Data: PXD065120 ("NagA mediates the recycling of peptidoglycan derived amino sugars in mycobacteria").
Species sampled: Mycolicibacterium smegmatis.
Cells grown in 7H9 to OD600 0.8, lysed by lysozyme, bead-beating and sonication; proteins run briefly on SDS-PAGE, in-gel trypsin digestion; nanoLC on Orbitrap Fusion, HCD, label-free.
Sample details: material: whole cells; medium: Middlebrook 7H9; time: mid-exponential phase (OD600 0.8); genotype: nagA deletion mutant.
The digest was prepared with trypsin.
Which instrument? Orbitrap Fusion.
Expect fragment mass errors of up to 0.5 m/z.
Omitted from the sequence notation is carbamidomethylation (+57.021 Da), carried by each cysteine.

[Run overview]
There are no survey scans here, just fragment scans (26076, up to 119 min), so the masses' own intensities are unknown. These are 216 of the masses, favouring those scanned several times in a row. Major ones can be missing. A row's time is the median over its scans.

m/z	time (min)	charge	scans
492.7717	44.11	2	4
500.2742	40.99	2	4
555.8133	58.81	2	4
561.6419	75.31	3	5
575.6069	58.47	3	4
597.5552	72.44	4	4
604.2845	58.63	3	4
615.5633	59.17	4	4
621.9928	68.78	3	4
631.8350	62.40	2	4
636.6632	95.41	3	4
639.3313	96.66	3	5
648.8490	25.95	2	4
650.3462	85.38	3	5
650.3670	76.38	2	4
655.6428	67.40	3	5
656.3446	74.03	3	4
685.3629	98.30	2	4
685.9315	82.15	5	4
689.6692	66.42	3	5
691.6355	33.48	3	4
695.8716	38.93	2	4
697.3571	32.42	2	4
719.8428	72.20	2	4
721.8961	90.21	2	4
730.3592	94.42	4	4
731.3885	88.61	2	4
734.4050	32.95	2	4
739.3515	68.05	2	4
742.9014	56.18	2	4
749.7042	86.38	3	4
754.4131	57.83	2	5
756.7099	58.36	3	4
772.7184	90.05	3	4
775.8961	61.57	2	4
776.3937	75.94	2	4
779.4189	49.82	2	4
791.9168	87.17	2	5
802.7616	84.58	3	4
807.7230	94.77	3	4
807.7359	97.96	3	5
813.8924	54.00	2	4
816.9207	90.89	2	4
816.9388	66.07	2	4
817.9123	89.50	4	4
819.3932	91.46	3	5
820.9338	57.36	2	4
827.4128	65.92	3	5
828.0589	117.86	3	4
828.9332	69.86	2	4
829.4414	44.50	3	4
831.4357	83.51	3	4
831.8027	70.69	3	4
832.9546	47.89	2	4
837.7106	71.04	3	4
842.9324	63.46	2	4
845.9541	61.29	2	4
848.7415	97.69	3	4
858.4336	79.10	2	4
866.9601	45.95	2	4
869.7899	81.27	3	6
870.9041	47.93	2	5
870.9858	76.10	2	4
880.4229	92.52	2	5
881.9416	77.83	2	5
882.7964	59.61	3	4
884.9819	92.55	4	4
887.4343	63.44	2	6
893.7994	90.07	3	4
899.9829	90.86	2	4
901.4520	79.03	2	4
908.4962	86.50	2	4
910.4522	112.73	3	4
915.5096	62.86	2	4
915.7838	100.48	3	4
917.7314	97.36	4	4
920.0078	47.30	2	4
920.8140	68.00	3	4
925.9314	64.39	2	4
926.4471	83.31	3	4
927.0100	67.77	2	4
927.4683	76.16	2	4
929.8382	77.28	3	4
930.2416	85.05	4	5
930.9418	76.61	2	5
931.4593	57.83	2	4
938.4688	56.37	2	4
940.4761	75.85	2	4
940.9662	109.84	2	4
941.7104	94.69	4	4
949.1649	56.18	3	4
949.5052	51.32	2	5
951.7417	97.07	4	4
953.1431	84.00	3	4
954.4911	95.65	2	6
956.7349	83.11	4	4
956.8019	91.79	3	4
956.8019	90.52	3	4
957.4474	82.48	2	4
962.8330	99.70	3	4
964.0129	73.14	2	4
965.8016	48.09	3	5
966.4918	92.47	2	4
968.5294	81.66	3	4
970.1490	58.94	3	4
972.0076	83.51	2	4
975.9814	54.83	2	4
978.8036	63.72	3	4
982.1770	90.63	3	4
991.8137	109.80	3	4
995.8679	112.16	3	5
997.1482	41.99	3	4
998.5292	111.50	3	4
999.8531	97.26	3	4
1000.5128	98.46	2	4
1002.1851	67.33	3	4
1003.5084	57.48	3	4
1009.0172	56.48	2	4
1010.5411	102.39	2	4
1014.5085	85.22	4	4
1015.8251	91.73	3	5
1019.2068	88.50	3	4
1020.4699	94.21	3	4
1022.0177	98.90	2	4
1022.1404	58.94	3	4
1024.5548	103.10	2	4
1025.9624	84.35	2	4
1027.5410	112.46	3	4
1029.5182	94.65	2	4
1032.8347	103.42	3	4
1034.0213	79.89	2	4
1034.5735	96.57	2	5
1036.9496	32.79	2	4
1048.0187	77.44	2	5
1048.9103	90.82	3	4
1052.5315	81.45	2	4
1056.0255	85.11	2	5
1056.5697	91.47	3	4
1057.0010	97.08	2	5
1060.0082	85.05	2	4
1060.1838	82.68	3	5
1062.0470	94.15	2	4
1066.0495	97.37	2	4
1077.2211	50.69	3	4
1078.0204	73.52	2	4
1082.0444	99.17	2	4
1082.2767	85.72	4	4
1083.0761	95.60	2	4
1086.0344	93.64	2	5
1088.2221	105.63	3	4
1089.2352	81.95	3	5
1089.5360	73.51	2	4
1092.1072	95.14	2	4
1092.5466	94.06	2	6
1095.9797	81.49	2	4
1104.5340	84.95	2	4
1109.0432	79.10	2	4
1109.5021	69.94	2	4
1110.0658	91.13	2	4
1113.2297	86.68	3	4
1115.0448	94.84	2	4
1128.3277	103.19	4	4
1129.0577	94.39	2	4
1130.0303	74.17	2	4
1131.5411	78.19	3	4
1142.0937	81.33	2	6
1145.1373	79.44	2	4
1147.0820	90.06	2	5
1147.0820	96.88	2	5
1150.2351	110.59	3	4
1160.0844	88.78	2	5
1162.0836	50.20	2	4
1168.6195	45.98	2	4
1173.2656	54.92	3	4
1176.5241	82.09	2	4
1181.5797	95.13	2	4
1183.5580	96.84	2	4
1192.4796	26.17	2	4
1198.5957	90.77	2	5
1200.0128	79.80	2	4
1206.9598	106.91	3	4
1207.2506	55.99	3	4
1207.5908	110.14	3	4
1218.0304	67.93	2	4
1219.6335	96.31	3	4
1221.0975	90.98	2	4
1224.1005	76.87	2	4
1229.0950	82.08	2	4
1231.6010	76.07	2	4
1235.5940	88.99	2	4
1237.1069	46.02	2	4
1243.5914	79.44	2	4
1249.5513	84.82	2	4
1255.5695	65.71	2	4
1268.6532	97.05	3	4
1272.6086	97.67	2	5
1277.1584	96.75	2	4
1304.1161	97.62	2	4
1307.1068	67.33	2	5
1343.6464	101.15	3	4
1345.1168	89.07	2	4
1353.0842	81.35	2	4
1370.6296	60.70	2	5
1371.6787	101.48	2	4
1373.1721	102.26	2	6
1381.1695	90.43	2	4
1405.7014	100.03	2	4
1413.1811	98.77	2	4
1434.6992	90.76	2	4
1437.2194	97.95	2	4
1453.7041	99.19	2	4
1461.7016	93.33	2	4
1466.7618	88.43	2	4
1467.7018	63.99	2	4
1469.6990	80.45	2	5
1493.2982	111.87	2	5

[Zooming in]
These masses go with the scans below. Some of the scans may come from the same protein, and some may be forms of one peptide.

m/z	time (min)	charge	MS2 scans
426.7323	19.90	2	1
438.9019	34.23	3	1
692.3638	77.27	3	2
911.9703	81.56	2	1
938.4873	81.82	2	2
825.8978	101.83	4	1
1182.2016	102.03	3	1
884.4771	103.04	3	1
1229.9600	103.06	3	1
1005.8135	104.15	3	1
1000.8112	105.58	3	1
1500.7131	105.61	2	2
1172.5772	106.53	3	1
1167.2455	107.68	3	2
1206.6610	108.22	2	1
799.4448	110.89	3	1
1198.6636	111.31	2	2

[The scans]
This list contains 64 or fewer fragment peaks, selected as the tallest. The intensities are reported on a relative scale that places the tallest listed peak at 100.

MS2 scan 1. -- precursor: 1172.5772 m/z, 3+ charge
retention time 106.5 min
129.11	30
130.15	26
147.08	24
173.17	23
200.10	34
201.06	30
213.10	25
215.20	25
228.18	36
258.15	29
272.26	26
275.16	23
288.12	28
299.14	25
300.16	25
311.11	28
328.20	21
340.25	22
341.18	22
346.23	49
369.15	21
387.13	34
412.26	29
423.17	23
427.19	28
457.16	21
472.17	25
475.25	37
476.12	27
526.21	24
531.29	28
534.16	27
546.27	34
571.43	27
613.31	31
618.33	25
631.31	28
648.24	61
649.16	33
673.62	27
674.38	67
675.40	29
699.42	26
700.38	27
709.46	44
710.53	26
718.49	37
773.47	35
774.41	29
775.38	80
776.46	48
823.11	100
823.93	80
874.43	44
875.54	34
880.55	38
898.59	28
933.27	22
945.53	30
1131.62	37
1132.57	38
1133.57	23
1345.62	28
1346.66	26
Peptide matches:
1. TADVM[Oxidation]NPSTGEVQAQVLLASAADVDAAVTGAAEAQK (prob. 99%)
Fragment assignments:
129.11 → y1-H2O
147.08 → y1
173.17 → b2
258.15 → y2-NH3
275.16 → y2
288.12 → b3
328.20 → y3-H2O
346.23 → y3
369.15 → b4-H2O
387.13 → b4
457.16 → y4-H2O
475.25 → y4
534.16 → b5
546.27 → y5
631.31 → b6-NH3
648.24 → b6
649.16 → b6+i
674.38 → y7
675.40 → y7+i
773.47 → b15(2+)
775.38 → y8
776.46 → y8+i
823.11 → y18(2+) or b16(2+)
874.43 → y9
933.27 → b9
945.53 → y10
1131.62 → y12
1345.62 → y14

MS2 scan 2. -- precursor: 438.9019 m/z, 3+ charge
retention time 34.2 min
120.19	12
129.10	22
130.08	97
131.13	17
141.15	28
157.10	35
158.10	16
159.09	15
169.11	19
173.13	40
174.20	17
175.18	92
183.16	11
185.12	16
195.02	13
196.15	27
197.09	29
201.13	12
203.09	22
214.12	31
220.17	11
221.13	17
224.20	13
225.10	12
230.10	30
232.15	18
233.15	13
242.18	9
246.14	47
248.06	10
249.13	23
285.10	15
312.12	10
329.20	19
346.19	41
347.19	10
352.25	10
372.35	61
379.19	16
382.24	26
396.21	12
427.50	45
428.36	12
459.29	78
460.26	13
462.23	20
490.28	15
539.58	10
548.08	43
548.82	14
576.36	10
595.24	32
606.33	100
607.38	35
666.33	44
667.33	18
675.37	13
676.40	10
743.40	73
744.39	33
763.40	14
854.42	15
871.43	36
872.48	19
Peptide matches:
1. TTQIQHFINGR (prob. 99%)
Fragment assignments:
120.19 → immonium F
157.10 → y1-H2O
175.18 → y1
185.12 → b2-H2O
203.09 → b2
214.12 → y2-H2O
230.10 → y4(2+)
232.15 → y2
329.20 → y3-NH3 or y8(3+)
346.19 → y3
372.35 → y6(2+)
459.29 → y4
460.26 → y4+i
606.33 → y5
743.40 → y6
744.39 → y6+i
854.42 → y7-NH3
871.43 → y7
872.48 → y7+i

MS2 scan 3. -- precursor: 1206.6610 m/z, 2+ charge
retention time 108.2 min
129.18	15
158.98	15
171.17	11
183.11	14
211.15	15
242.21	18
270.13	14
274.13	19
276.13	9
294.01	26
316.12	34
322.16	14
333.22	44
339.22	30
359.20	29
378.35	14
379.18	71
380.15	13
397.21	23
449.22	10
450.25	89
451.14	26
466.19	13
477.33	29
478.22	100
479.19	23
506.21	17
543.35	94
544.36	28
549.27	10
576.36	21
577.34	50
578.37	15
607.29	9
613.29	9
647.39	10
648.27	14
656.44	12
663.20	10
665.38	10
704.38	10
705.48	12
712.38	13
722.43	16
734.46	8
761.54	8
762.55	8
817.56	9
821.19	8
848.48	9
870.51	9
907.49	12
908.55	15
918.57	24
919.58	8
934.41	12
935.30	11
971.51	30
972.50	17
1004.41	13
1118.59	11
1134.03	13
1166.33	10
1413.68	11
Peptide matches:
1. QPLGVVAGITPFNFPAM[Oxidation]IPLWK (prob. 90%)
Fragment assignments:
129.18 → y1-H2O
158.98 → immonium W
316.12 → y2-NH3
322.16 → b3-NH3
333.22 → y2
339.22 → b3
379.18 → b4-NH3
380.15 → b4-NH3+i
477.33 → b5-H2O
478.22 → b5-NH3
479.19 → b5-NH3+i
543.35 → y4
544.36 → y4+i
576.36 → b6-H2O
577.34 → b6-NH3
578.37 → b6-NH3+i
647.39 → b7-H2O
656.44 → y5
665.38 → b7
704.38 → b8-H2O
705.48 → b8-NH3
722.43 → b8
817.56 → b9-H2O
908.55 → a10
918.57 → b10-H2O
971.51 → y8
972.50 → y8+i
1118.59 → y9

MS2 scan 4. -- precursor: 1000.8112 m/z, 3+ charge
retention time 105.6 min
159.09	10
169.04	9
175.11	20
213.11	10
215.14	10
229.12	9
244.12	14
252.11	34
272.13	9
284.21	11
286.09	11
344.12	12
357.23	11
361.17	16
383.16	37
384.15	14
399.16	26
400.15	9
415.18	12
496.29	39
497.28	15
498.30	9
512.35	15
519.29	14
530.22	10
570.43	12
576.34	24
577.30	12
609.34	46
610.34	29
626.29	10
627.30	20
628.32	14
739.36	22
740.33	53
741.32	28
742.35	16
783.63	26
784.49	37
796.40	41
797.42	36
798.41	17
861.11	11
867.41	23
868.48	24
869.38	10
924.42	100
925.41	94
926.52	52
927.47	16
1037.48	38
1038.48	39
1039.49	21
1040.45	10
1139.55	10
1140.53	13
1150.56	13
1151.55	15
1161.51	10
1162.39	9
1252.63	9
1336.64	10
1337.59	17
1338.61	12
Peptide matches:
1. NHMIIMPDADLDQAVDALIGAGYGSAGER (prob. 99%)
Fragment assignments:
175.11 → y1
252.11 → b2
361.17 → y3
383.16 → b3
384.15 → b3+i
415.18 → y4-NH3
496.29 → b4
497.28 → b4+i
512.35 → b9(2+)
519.29 → y5
576.34 → y6
577.30 → y6+i
609.34 → b5
626.29 → b11(2+)
739.36 → y7
740.33 → b6
741.32 → b6+i
783.63 → b14(2+)
796.40 → y8
867.41 → y9
924.42 → y10
1037.48 → y11
1150.56 → y12
1336.64 → y14

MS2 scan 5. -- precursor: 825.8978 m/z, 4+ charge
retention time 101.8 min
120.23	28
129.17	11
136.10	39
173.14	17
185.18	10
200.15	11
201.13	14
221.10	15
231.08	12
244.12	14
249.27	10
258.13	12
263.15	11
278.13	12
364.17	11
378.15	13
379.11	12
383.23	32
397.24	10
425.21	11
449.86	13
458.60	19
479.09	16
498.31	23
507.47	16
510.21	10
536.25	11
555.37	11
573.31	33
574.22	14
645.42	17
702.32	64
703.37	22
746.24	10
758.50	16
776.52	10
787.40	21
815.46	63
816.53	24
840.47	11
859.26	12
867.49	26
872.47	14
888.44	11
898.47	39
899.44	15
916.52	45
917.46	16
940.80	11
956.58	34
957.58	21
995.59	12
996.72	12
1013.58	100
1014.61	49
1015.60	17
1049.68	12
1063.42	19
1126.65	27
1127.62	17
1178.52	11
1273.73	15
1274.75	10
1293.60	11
Peptide matches:
1. ERATDELTFDDQSLEGGYFIGPTLFDHVK (prob. 99%)
Fragment assignments:
120.23 → immonium F
129.17 → y1-H2O
136.10 → immonium Y
258.13 → a2
383.23 → y3
498.31 → y4
507.47 → y9(2+)
573.31 → b5
574.22 → b5+i
645.42 → y5
702.32 → b6
703.37 → b6+i
758.50 → y6
787.40 → a7
815.46 → b7
816.53 → b7+i
840.47 → y15(2+)
898.47 → b8-H2O
916.52 → b8
917.46 → b8+i
940.80 → y17(2+)
956.58 → y8
957.58 → y8+i
995.59 → y9-H2O or y18-H2O(2+)
1013.58 → y9
1063.42 → b9
1126.65 → y10
1127.62 → y10+i
1178.52 → b10
1273.73 → y11
1274.75 → y11+i
1293.60 → b11

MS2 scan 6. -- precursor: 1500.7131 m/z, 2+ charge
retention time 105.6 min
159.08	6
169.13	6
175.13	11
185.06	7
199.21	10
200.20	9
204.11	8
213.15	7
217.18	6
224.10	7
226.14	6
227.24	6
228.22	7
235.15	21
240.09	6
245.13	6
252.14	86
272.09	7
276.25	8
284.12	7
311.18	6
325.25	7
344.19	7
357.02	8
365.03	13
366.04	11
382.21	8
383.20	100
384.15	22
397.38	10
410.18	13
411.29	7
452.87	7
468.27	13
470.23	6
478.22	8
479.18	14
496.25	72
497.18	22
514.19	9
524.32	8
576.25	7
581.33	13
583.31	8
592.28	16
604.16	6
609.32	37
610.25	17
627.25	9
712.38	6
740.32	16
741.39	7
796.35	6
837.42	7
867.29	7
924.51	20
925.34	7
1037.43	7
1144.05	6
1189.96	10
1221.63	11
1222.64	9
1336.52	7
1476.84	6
The same neutral mass as scan 4, at another charge and at about the same time. Recurring here: that scan's b6, y1, y6, y8, y9, y10, y11 and y14.
Peptide matches:
1. NHMIIMPDADLDQAVDALIGAGYGSAGER (prob. 99%)
Fragment assignments:
175.13 → y1
224.10 → a2
235.15 → b2-NH3
252.14 → b2
344.19 → y3-NH3
365.03 → b3-H2O
383.20 → b3
384.15 → b3+i
468.27 → a4
478.22 → b4-H2O
479.18 → b4-NH3
496.25 → b4
497.18 → b4+i
576.25 → y6
581.33 → a5
592.28 → b5-NH3
609.32 → b5
610.25 → b5+i
712.38 → a6
740.32 → b6
741.39 → b6+i
796.35 → y8
837.42 → b7
867.29 → y9
924.51 → y10
925.34 → y10+i
1037.43 → y11
1221.63 → y13
1222.64 → y13+i
1336.52 → y14

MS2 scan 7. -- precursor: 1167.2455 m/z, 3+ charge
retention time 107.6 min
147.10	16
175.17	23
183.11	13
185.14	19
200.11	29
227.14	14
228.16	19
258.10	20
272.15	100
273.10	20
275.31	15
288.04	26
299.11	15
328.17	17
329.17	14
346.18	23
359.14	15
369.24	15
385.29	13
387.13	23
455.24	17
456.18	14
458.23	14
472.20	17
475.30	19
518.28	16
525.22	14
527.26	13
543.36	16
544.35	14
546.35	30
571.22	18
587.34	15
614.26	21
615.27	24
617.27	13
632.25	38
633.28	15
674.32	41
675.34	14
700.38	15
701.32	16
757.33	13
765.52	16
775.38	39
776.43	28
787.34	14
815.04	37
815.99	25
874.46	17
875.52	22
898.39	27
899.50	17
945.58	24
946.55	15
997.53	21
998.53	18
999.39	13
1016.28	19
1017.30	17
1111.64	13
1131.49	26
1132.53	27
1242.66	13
Against scan 1, this peptide measures about 16.00 Da lighter. Shared peaks include that scan's y3, y4, y5, y7, y8, y9, y10 and y12. Moved by the same mass: scan 1's b5 to 518.28, b6 to 632.25.
Peptide matches:
1. TADVMNPSTGEVQAQVLLASAADVDAAVTGAAEAQK (prob. 90%)
Fragment assignments:
147.10 → y1
258.10 → y2-NH3
288.04 → b3
328.17 → y3-H2O
346.18 → y3
359.14 → a4
369.24 → b4-H2O
387.13 → b4
458.23 → y4-NH3
475.30 → y4
518.28 → b5
546.35 → y5
614.26 → b6-H2O
617.27 → y6
632.25 → b6
633.28 → b6+i
674.32 → y7
675.34 → y7+i
701.32 → a7 or b14(2+)
757.33 → y8-H2O
775.38 → y8
815.04 → b16(2+) or y18-NH3(2+)
874.46 → y9
945.58 → y10
946.55 → y10+i
1131.49 → y12
1242.66 → b25(2+)

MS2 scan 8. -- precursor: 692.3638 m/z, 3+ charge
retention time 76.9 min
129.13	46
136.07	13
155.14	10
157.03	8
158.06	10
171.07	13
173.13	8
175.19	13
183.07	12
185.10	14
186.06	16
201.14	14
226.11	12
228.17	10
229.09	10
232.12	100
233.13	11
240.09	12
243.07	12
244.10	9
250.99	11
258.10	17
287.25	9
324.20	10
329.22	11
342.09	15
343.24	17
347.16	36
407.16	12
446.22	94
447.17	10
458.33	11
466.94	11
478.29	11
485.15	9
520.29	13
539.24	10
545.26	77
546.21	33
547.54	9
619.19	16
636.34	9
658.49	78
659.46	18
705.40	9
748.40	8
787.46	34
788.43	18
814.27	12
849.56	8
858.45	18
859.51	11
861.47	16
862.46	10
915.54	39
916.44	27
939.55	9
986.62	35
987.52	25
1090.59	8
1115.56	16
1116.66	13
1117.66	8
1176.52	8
Peptide matches:
1. VKDYIGQGVEAGAELVVDGR (prob. 99%)
Fragment assignments:
136.07 → immonium Y
158.06 → y1-NH3
175.19 → y1
228.17 → b2
232.12 → y2
343.24 → b3
347.16 → y3
446.22 → y4
447.17 → y4+i
458.33 → y9(2+)
478.29 → a4
545.26 → y5
546.21 → y5+i
658.49 → y6
659.46 → y6+i
787.46 → y7
788.43 → y7+i
858.45 → y8
859.51 → y8+i
861.47 → b8
862.46 → b8+i
915.54 → y9
916.44 → y9+i
986.62 → y10
987.52 → y10+i
1115.56 → y11
1116.66 → y11+i

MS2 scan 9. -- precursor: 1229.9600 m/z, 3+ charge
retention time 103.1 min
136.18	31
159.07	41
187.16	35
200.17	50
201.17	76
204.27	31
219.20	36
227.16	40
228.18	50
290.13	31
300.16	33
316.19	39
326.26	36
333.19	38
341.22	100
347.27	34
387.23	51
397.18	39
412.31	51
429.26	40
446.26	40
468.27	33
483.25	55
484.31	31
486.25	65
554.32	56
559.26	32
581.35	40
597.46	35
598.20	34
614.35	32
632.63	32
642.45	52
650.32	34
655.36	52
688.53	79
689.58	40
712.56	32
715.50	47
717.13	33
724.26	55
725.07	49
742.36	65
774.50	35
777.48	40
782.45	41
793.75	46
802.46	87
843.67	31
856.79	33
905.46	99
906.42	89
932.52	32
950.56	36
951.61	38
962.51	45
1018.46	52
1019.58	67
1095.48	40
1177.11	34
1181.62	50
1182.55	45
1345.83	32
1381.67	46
Peptide matches:
1. EAVDAILTHPTVQAVGFVGSSDIAQYIYSTAAAHGK (prob. 90%)
Fragment assignments:
136.18 → immonium Y
201.17 → b2
204.27 → y2
300.16 → b3
341.22 → y3
397.18 → b4-H2O
412.31 → y4
468.27 → b5-H2O
483.25 → y5
486.25 → b5
554.32 → y6
581.35 → b6-H2O
655.36 → y7
688.53 → b13(2+)
742.36 → y8
905.46 → y9
932.52 → b9-H2O
950.56 → b9
1018.46 → y10
1181.62 → y11
1182.55 → y11+i

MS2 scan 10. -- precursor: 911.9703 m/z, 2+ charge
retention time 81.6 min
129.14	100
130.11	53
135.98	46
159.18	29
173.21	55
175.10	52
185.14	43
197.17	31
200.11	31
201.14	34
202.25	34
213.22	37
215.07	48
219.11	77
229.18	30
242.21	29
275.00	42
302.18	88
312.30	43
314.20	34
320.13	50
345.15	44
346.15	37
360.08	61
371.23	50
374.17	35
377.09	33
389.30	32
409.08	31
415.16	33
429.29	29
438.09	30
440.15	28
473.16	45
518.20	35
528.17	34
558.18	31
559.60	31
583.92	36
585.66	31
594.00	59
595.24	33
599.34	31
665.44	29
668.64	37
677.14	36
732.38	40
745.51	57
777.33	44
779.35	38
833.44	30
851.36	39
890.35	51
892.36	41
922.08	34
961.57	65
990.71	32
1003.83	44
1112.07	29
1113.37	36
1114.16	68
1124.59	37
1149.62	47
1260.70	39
Peptide matches:
1. FATLLQEQFGGANGELK (prob. 90%)
Fragment assignments:
129.14 → y1-H2O
201.14 → b2-H2O
219.11 → b2
242.21 → y2-H2O
302.18 → b3-H2O
320.13 → b3
389.30 → y3
415.16 → b4-H2O
429.29 → y4-NH3
745.51 → y8
892.36 → y9
1149.62 → y11

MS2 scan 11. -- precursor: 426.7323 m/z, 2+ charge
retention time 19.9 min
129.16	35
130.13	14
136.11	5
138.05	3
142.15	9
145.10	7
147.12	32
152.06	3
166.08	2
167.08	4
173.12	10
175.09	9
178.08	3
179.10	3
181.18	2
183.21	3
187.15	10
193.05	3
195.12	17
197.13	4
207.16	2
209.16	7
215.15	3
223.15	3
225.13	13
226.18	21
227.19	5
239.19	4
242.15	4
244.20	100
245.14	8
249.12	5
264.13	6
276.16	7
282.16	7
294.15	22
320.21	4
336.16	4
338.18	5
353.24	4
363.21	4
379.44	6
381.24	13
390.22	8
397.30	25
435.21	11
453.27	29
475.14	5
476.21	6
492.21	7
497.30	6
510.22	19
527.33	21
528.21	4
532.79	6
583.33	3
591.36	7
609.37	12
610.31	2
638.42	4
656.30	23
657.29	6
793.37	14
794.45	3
Peptide matches:
1. VGHSLDPK (prob. 50%)
Fragment assignments:
129.16 → a2
147.12 → y1
226.18 → y2-H2O
244.20 → y2
276.16 → b3-H2O
294.15 → b3
353.24 → a4
363.21 → b4-H2O
381.24 → b4
476.21 → b5-H2O
591.36 → b6-H2O
609.37 → b6
610.31 → b6+i

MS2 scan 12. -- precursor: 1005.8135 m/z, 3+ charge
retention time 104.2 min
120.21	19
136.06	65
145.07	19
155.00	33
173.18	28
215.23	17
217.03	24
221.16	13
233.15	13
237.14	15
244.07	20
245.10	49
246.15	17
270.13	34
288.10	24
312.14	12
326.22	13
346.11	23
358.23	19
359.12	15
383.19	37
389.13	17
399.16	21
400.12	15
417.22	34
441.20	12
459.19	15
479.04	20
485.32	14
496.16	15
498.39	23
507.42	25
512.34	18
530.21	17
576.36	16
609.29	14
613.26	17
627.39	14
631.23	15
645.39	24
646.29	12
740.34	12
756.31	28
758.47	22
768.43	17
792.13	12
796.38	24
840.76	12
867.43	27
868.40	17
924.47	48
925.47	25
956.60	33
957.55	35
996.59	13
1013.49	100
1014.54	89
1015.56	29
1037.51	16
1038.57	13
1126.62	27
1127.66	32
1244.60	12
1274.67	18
Against scan 5, the neutral mass is about 285.14 Da lighter. The peaks in common include that scan's y4, y5, y6, y8, y9, y9(2+), y10 and y15(2+). Moved by the same mass: that scan's b5 to 288.10 (b3 here), b6 to 417.22 (b4 here), b7 to 530.21 (b5 here), b8 to 631.23 (b6 here).
Peptide matches:
1. ATDELTFDDQSLEGGYFIGPTLFDHVK (prob. 99%)
Fragment assignments:
120.21 → immonium F
136.06 → immonium Y
145.07 → a2
155.00 → b2-H2O
173.18 → b2
270.13 → b3-H2O
288.10 → b3
383.19 → y3
399.16 → b4-H2O
417.22 → b4
479.04 → y8(2+)
498.39 → y4
507.42 → y9(2+)
530.21 → b5
613.26 → b6-H2O
627.39 → y5-H2O or y17(3+)
631.23 → b6
645.39 → y5
646.29 → y5+i
758.47 → y6
840.76 → y15(2+)
867.43 → y23(3+)
956.60 → y8
996.59 → y9-NH3
1013.49 → y9
1126.62 → y10

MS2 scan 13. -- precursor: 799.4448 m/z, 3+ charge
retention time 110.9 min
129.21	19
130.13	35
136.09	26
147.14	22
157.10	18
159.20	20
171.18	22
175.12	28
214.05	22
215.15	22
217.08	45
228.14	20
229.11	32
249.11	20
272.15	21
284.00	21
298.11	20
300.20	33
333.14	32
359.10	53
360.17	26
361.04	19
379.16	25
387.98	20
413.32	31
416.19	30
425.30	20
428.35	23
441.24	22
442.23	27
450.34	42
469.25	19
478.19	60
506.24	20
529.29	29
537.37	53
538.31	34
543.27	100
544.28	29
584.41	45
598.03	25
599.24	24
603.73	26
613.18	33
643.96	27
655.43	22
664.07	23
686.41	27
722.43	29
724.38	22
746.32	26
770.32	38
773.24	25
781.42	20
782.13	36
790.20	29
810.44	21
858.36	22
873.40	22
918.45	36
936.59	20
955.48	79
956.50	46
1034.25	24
Compared with scan 3, the neutral mass is about 15.99 Da lighter. The peaks in common include scan 3's b8, y2 and y4. Moved by the same mass: that scan's y8 to 955.48.
Peptide matches:
1. QPLGVVAGITPFNFPAMIPLWK (prob. 90%)
Fragment assignments:
147.14 → y1
159.20 → immonium W
272.15 → y4(2+)
333.14 → y2
379.16 → b4-NH3
478.19 → y8(2+) or b5-NH3
543.27 → y4
544.28 → y4+i
722.43 → b8
770.32 → b15(2+)
781.42 → y13(2+)
858.36 → y7
918.45 → b18-H2O(2+) or b10-H2O
936.59 → b10
955.48 → y8
956.50 → y8+i

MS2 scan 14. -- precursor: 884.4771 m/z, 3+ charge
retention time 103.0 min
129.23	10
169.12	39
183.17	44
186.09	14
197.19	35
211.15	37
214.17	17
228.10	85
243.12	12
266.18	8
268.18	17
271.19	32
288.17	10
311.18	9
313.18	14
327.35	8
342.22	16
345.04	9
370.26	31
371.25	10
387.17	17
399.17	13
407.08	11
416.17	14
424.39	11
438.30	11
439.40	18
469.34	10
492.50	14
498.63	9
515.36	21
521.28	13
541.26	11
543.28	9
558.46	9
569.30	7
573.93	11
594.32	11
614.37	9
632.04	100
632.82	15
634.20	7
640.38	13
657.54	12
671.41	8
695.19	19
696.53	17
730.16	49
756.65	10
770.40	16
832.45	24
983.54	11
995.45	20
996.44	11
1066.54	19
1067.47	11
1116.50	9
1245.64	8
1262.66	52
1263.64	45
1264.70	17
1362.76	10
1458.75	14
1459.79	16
Peptide matches:
1. VQVGMVGVNVPIPVPVAYHTFGGWK (prob. 99%)
Fragment assignments:
211.15 → b2-NH3
228.10 → b2
515.36 → b5
594.32 → y5
614.37 → b6
632.04 → y11(2+)
671.41 → b7
730.16 → y13(2+)
770.40 → b8
832.45 → y7
983.54 → b10
995.45 → y8
996.44 → y8+i
1066.54 → y9
1067.47 → y9+i
1245.64 → y11-NH3
1262.66 → y11
1263.64 → y11+i
1458.75 → y13
1459.79 → y13+i

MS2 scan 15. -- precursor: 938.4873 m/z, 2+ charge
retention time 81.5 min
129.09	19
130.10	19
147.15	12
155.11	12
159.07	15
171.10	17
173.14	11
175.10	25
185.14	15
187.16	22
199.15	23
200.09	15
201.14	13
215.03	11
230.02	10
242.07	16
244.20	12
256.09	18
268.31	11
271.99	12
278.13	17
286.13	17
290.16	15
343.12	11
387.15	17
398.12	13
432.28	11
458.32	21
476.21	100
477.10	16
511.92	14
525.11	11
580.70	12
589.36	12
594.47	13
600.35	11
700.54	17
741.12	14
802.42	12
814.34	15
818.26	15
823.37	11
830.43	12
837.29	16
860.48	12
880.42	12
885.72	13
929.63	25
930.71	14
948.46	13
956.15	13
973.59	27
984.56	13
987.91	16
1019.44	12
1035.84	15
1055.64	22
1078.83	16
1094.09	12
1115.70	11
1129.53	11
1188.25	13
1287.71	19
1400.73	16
Peptide matches:
1. WPSGIKDGAEFVIPTMK (prob. 90%)
Fragment assignments:
129.09 → y1-H2O
130.10 → y1-NH3
147.15 → y1
256.09 → a2
278.13 → y2
343.12 → a3
458.32 → y4-H2O
476.21 → y4
477.10 → y4+i
589.36 → y5
823.37 → b8-H2O
929.63 → prec-H2O(2+)
1287.71 → b12
1400.73 → b13

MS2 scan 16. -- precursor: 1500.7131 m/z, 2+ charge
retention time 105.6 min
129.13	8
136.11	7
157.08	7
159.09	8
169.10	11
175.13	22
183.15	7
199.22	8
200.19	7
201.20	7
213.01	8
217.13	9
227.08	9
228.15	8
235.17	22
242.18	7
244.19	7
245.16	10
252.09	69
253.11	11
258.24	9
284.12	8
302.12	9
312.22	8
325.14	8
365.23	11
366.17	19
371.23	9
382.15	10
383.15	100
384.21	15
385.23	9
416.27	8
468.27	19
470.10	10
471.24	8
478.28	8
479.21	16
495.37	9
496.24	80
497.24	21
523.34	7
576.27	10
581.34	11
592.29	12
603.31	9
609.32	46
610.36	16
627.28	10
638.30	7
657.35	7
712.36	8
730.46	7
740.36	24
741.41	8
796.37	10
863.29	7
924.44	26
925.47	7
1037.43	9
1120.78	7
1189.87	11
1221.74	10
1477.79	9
The same precursor as scan 6 and at about the same time. Shared peaks include that scan's b5, b6, y1, y6, y8, y10, y11 and y13.
Peptide matches:
1. NHMIIMPDADLDQAVDALIGAGYGSAGER (prob. 90%)
Fragment assignments:
136.11 → immonium Y
157.08 → y1-H2O
175.13 → y1
235.17 → b2-NH3
252.09 → b2
365.23 → b3-H2O
366.17 → b3-NH3
383.15 → b3
384.21 → b3+i
468.27 → a4
478.28 → b4-H2O
479.21 → b4-NH3
496.24 → b4
497.24 → b4+i
576.27 → y6
581.34 → a5
592.29 → b5-NH3
609.32 → b5
610.36 → b5+i
712.36 → a6
740.36 → b6
741.41 → b6+i
796.37 → y8
924.44 → y10
925.47 → y10+i
1037.43 → y11
1221.74 → y13
1477.79 → b13-NH3

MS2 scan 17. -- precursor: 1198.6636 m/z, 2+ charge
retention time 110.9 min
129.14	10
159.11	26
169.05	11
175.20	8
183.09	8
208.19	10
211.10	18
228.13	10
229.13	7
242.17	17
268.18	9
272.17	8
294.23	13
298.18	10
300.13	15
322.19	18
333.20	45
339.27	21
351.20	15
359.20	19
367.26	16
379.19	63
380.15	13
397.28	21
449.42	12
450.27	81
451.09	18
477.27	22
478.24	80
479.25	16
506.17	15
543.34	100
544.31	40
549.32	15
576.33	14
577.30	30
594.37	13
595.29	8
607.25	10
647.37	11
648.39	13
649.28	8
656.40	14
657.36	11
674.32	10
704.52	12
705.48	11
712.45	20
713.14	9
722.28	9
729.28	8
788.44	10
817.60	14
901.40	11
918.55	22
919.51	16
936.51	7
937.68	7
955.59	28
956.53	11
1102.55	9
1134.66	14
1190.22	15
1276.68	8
The same neutral mass as scan 13, in a different charge state and at about the same time. Recurring here: scan 13's b8, b10, y2, y4 and y8.
Peptide matches:
1. QPLGVVAGITPFNFPAMIPLWK (prob. 90%)
Fragment assignments:
129.14 → y1-H2O
159.11 → immonium W
208.19 → b2-H2O
322.19 → b3-NH3
333.20 → y2
339.27 → b3
379.19 → b4-NH3
380.15 → b4-NH3+i
477.27 → b5-H2O
478.24 → b5-NH3
479.25 → b5-NH3+i
543.34 → y4
544.31 → y4+i
576.33 → b6-H2O
577.30 → b6-NH3
594.37 → b6
647.37 → b7-H2O
648.39 → b7-NH3
656.40 → y5
704.52 → b8-H2O
722.28 → b8
817.60 → b9-H2O
918.55 → b10-H2O
936.51 → b10
955.59 → y8
956.53 → y8+i
1102.55 → y9
1134.66 → y21(2+)
1276.68 → b13-H2O

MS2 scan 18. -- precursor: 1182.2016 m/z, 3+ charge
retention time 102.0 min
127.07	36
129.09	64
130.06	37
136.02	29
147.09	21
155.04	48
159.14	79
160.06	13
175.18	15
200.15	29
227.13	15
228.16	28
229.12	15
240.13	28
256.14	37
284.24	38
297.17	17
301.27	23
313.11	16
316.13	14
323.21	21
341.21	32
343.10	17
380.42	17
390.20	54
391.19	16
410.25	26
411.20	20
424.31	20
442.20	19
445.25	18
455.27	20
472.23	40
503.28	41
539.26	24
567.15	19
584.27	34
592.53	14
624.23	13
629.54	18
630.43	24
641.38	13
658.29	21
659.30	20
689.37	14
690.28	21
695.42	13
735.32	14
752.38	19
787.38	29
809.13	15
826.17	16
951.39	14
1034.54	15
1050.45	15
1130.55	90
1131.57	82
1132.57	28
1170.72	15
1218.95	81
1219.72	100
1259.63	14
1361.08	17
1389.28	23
Peptide matches:
1. GPWNEGQGPWPGGMEWEYVEKPESQWLGGEK (prob. 90%)
Fragment assignments:
127.07 → a2
129.09 → y1-H2O
136.02 → immonium Y
147.09 → y1
155.04 → b2
159.14 → immonium W
313.11 → a3
316.13 → y3-NH3
323.21 → b3-H2O
341.21 → b3
390.20 → y4
391.19 → y4+i
455.27 → b4
503.28 → y5
567.15 → b5-NH3
584.27 → b5
624.23 → b6-NH3
641.38 → b6
689.37 → y6
752.38 → b7-NH3
1130.55 → y10
1218.95 → y21(2+)

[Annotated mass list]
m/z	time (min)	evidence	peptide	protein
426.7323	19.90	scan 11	VGHSLDPK (uncertain)	mmsA, if the peptide is right
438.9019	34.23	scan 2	TTQIQHFINGR	mmsA
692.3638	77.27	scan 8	VKDYIGQGVEAGAELVVDGR	mmsA
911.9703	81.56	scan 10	FATLLQEQFGGANGELK	Catalase (I7FUD1)
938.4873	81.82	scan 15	WPSGIKDGAEFVIPTMK	mmsA
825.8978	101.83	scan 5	ERATDELTFDDQSLEGGYFIGPTLFDHVK	mmsA
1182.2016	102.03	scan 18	GPWNEGQGPWPGGMEWEYVEKPESQWLGGEK	Catalase (I7FUD1)
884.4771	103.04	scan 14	VQVGMVGVNVPIPVPVAYHTFGGWK	mmsA
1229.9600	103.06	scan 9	EAVDAILTHPTVQAVGFVGSSDIAQYIYSTAAAHGK	mmsA
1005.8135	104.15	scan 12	ATDELTFDDQSLEGGYFIGPTLFDHVK	mmsA
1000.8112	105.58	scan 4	NHMIIMPDADLDQAVDALIGAGYGSAGER	mmsA
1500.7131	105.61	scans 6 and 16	NHMIIMPDADLDQAVDALIGAGYGSAGER	mmsA
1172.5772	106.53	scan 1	TADVM[Oxidation]NPSTGEVQAQVLLASAADVDAAVTGAAEAQK	mmsA
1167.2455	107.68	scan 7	TADVMNPSTGEVQAQVLLASAADVDAAVTGAAEAQK	mmsA
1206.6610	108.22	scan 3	QPLGVVAGITPFNFPAM[Oxidation]IPLWK	mmsA
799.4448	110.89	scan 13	QPLGVVAGITPFNFPAMIPLWK	mmsA
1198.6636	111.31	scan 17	QPLGVVAGITPFNFPAMIPLWK	mmsA

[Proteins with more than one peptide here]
- Scans 1, 2, 3, 4, 5, 6, 7, 8, 9, 12, 13, 14, 15, 16 and 17: 10 peptides of methylmalonate-semialdehyde dehydrogenase (CoA acylating) (mmsA, I7F8Q0). These scans cover residues 2-12, 21-56, 139-160, 208-243, 253-281, 334-382, 438-462 and 490-506 of its 506 residues. Scan 11 may belong here too.
- Scans 10 and 18: 2 peptides of Catalase (MSMEI_6052, I7FUD1). These scans cover residues 21-37 and 236-266 of its 297 residues.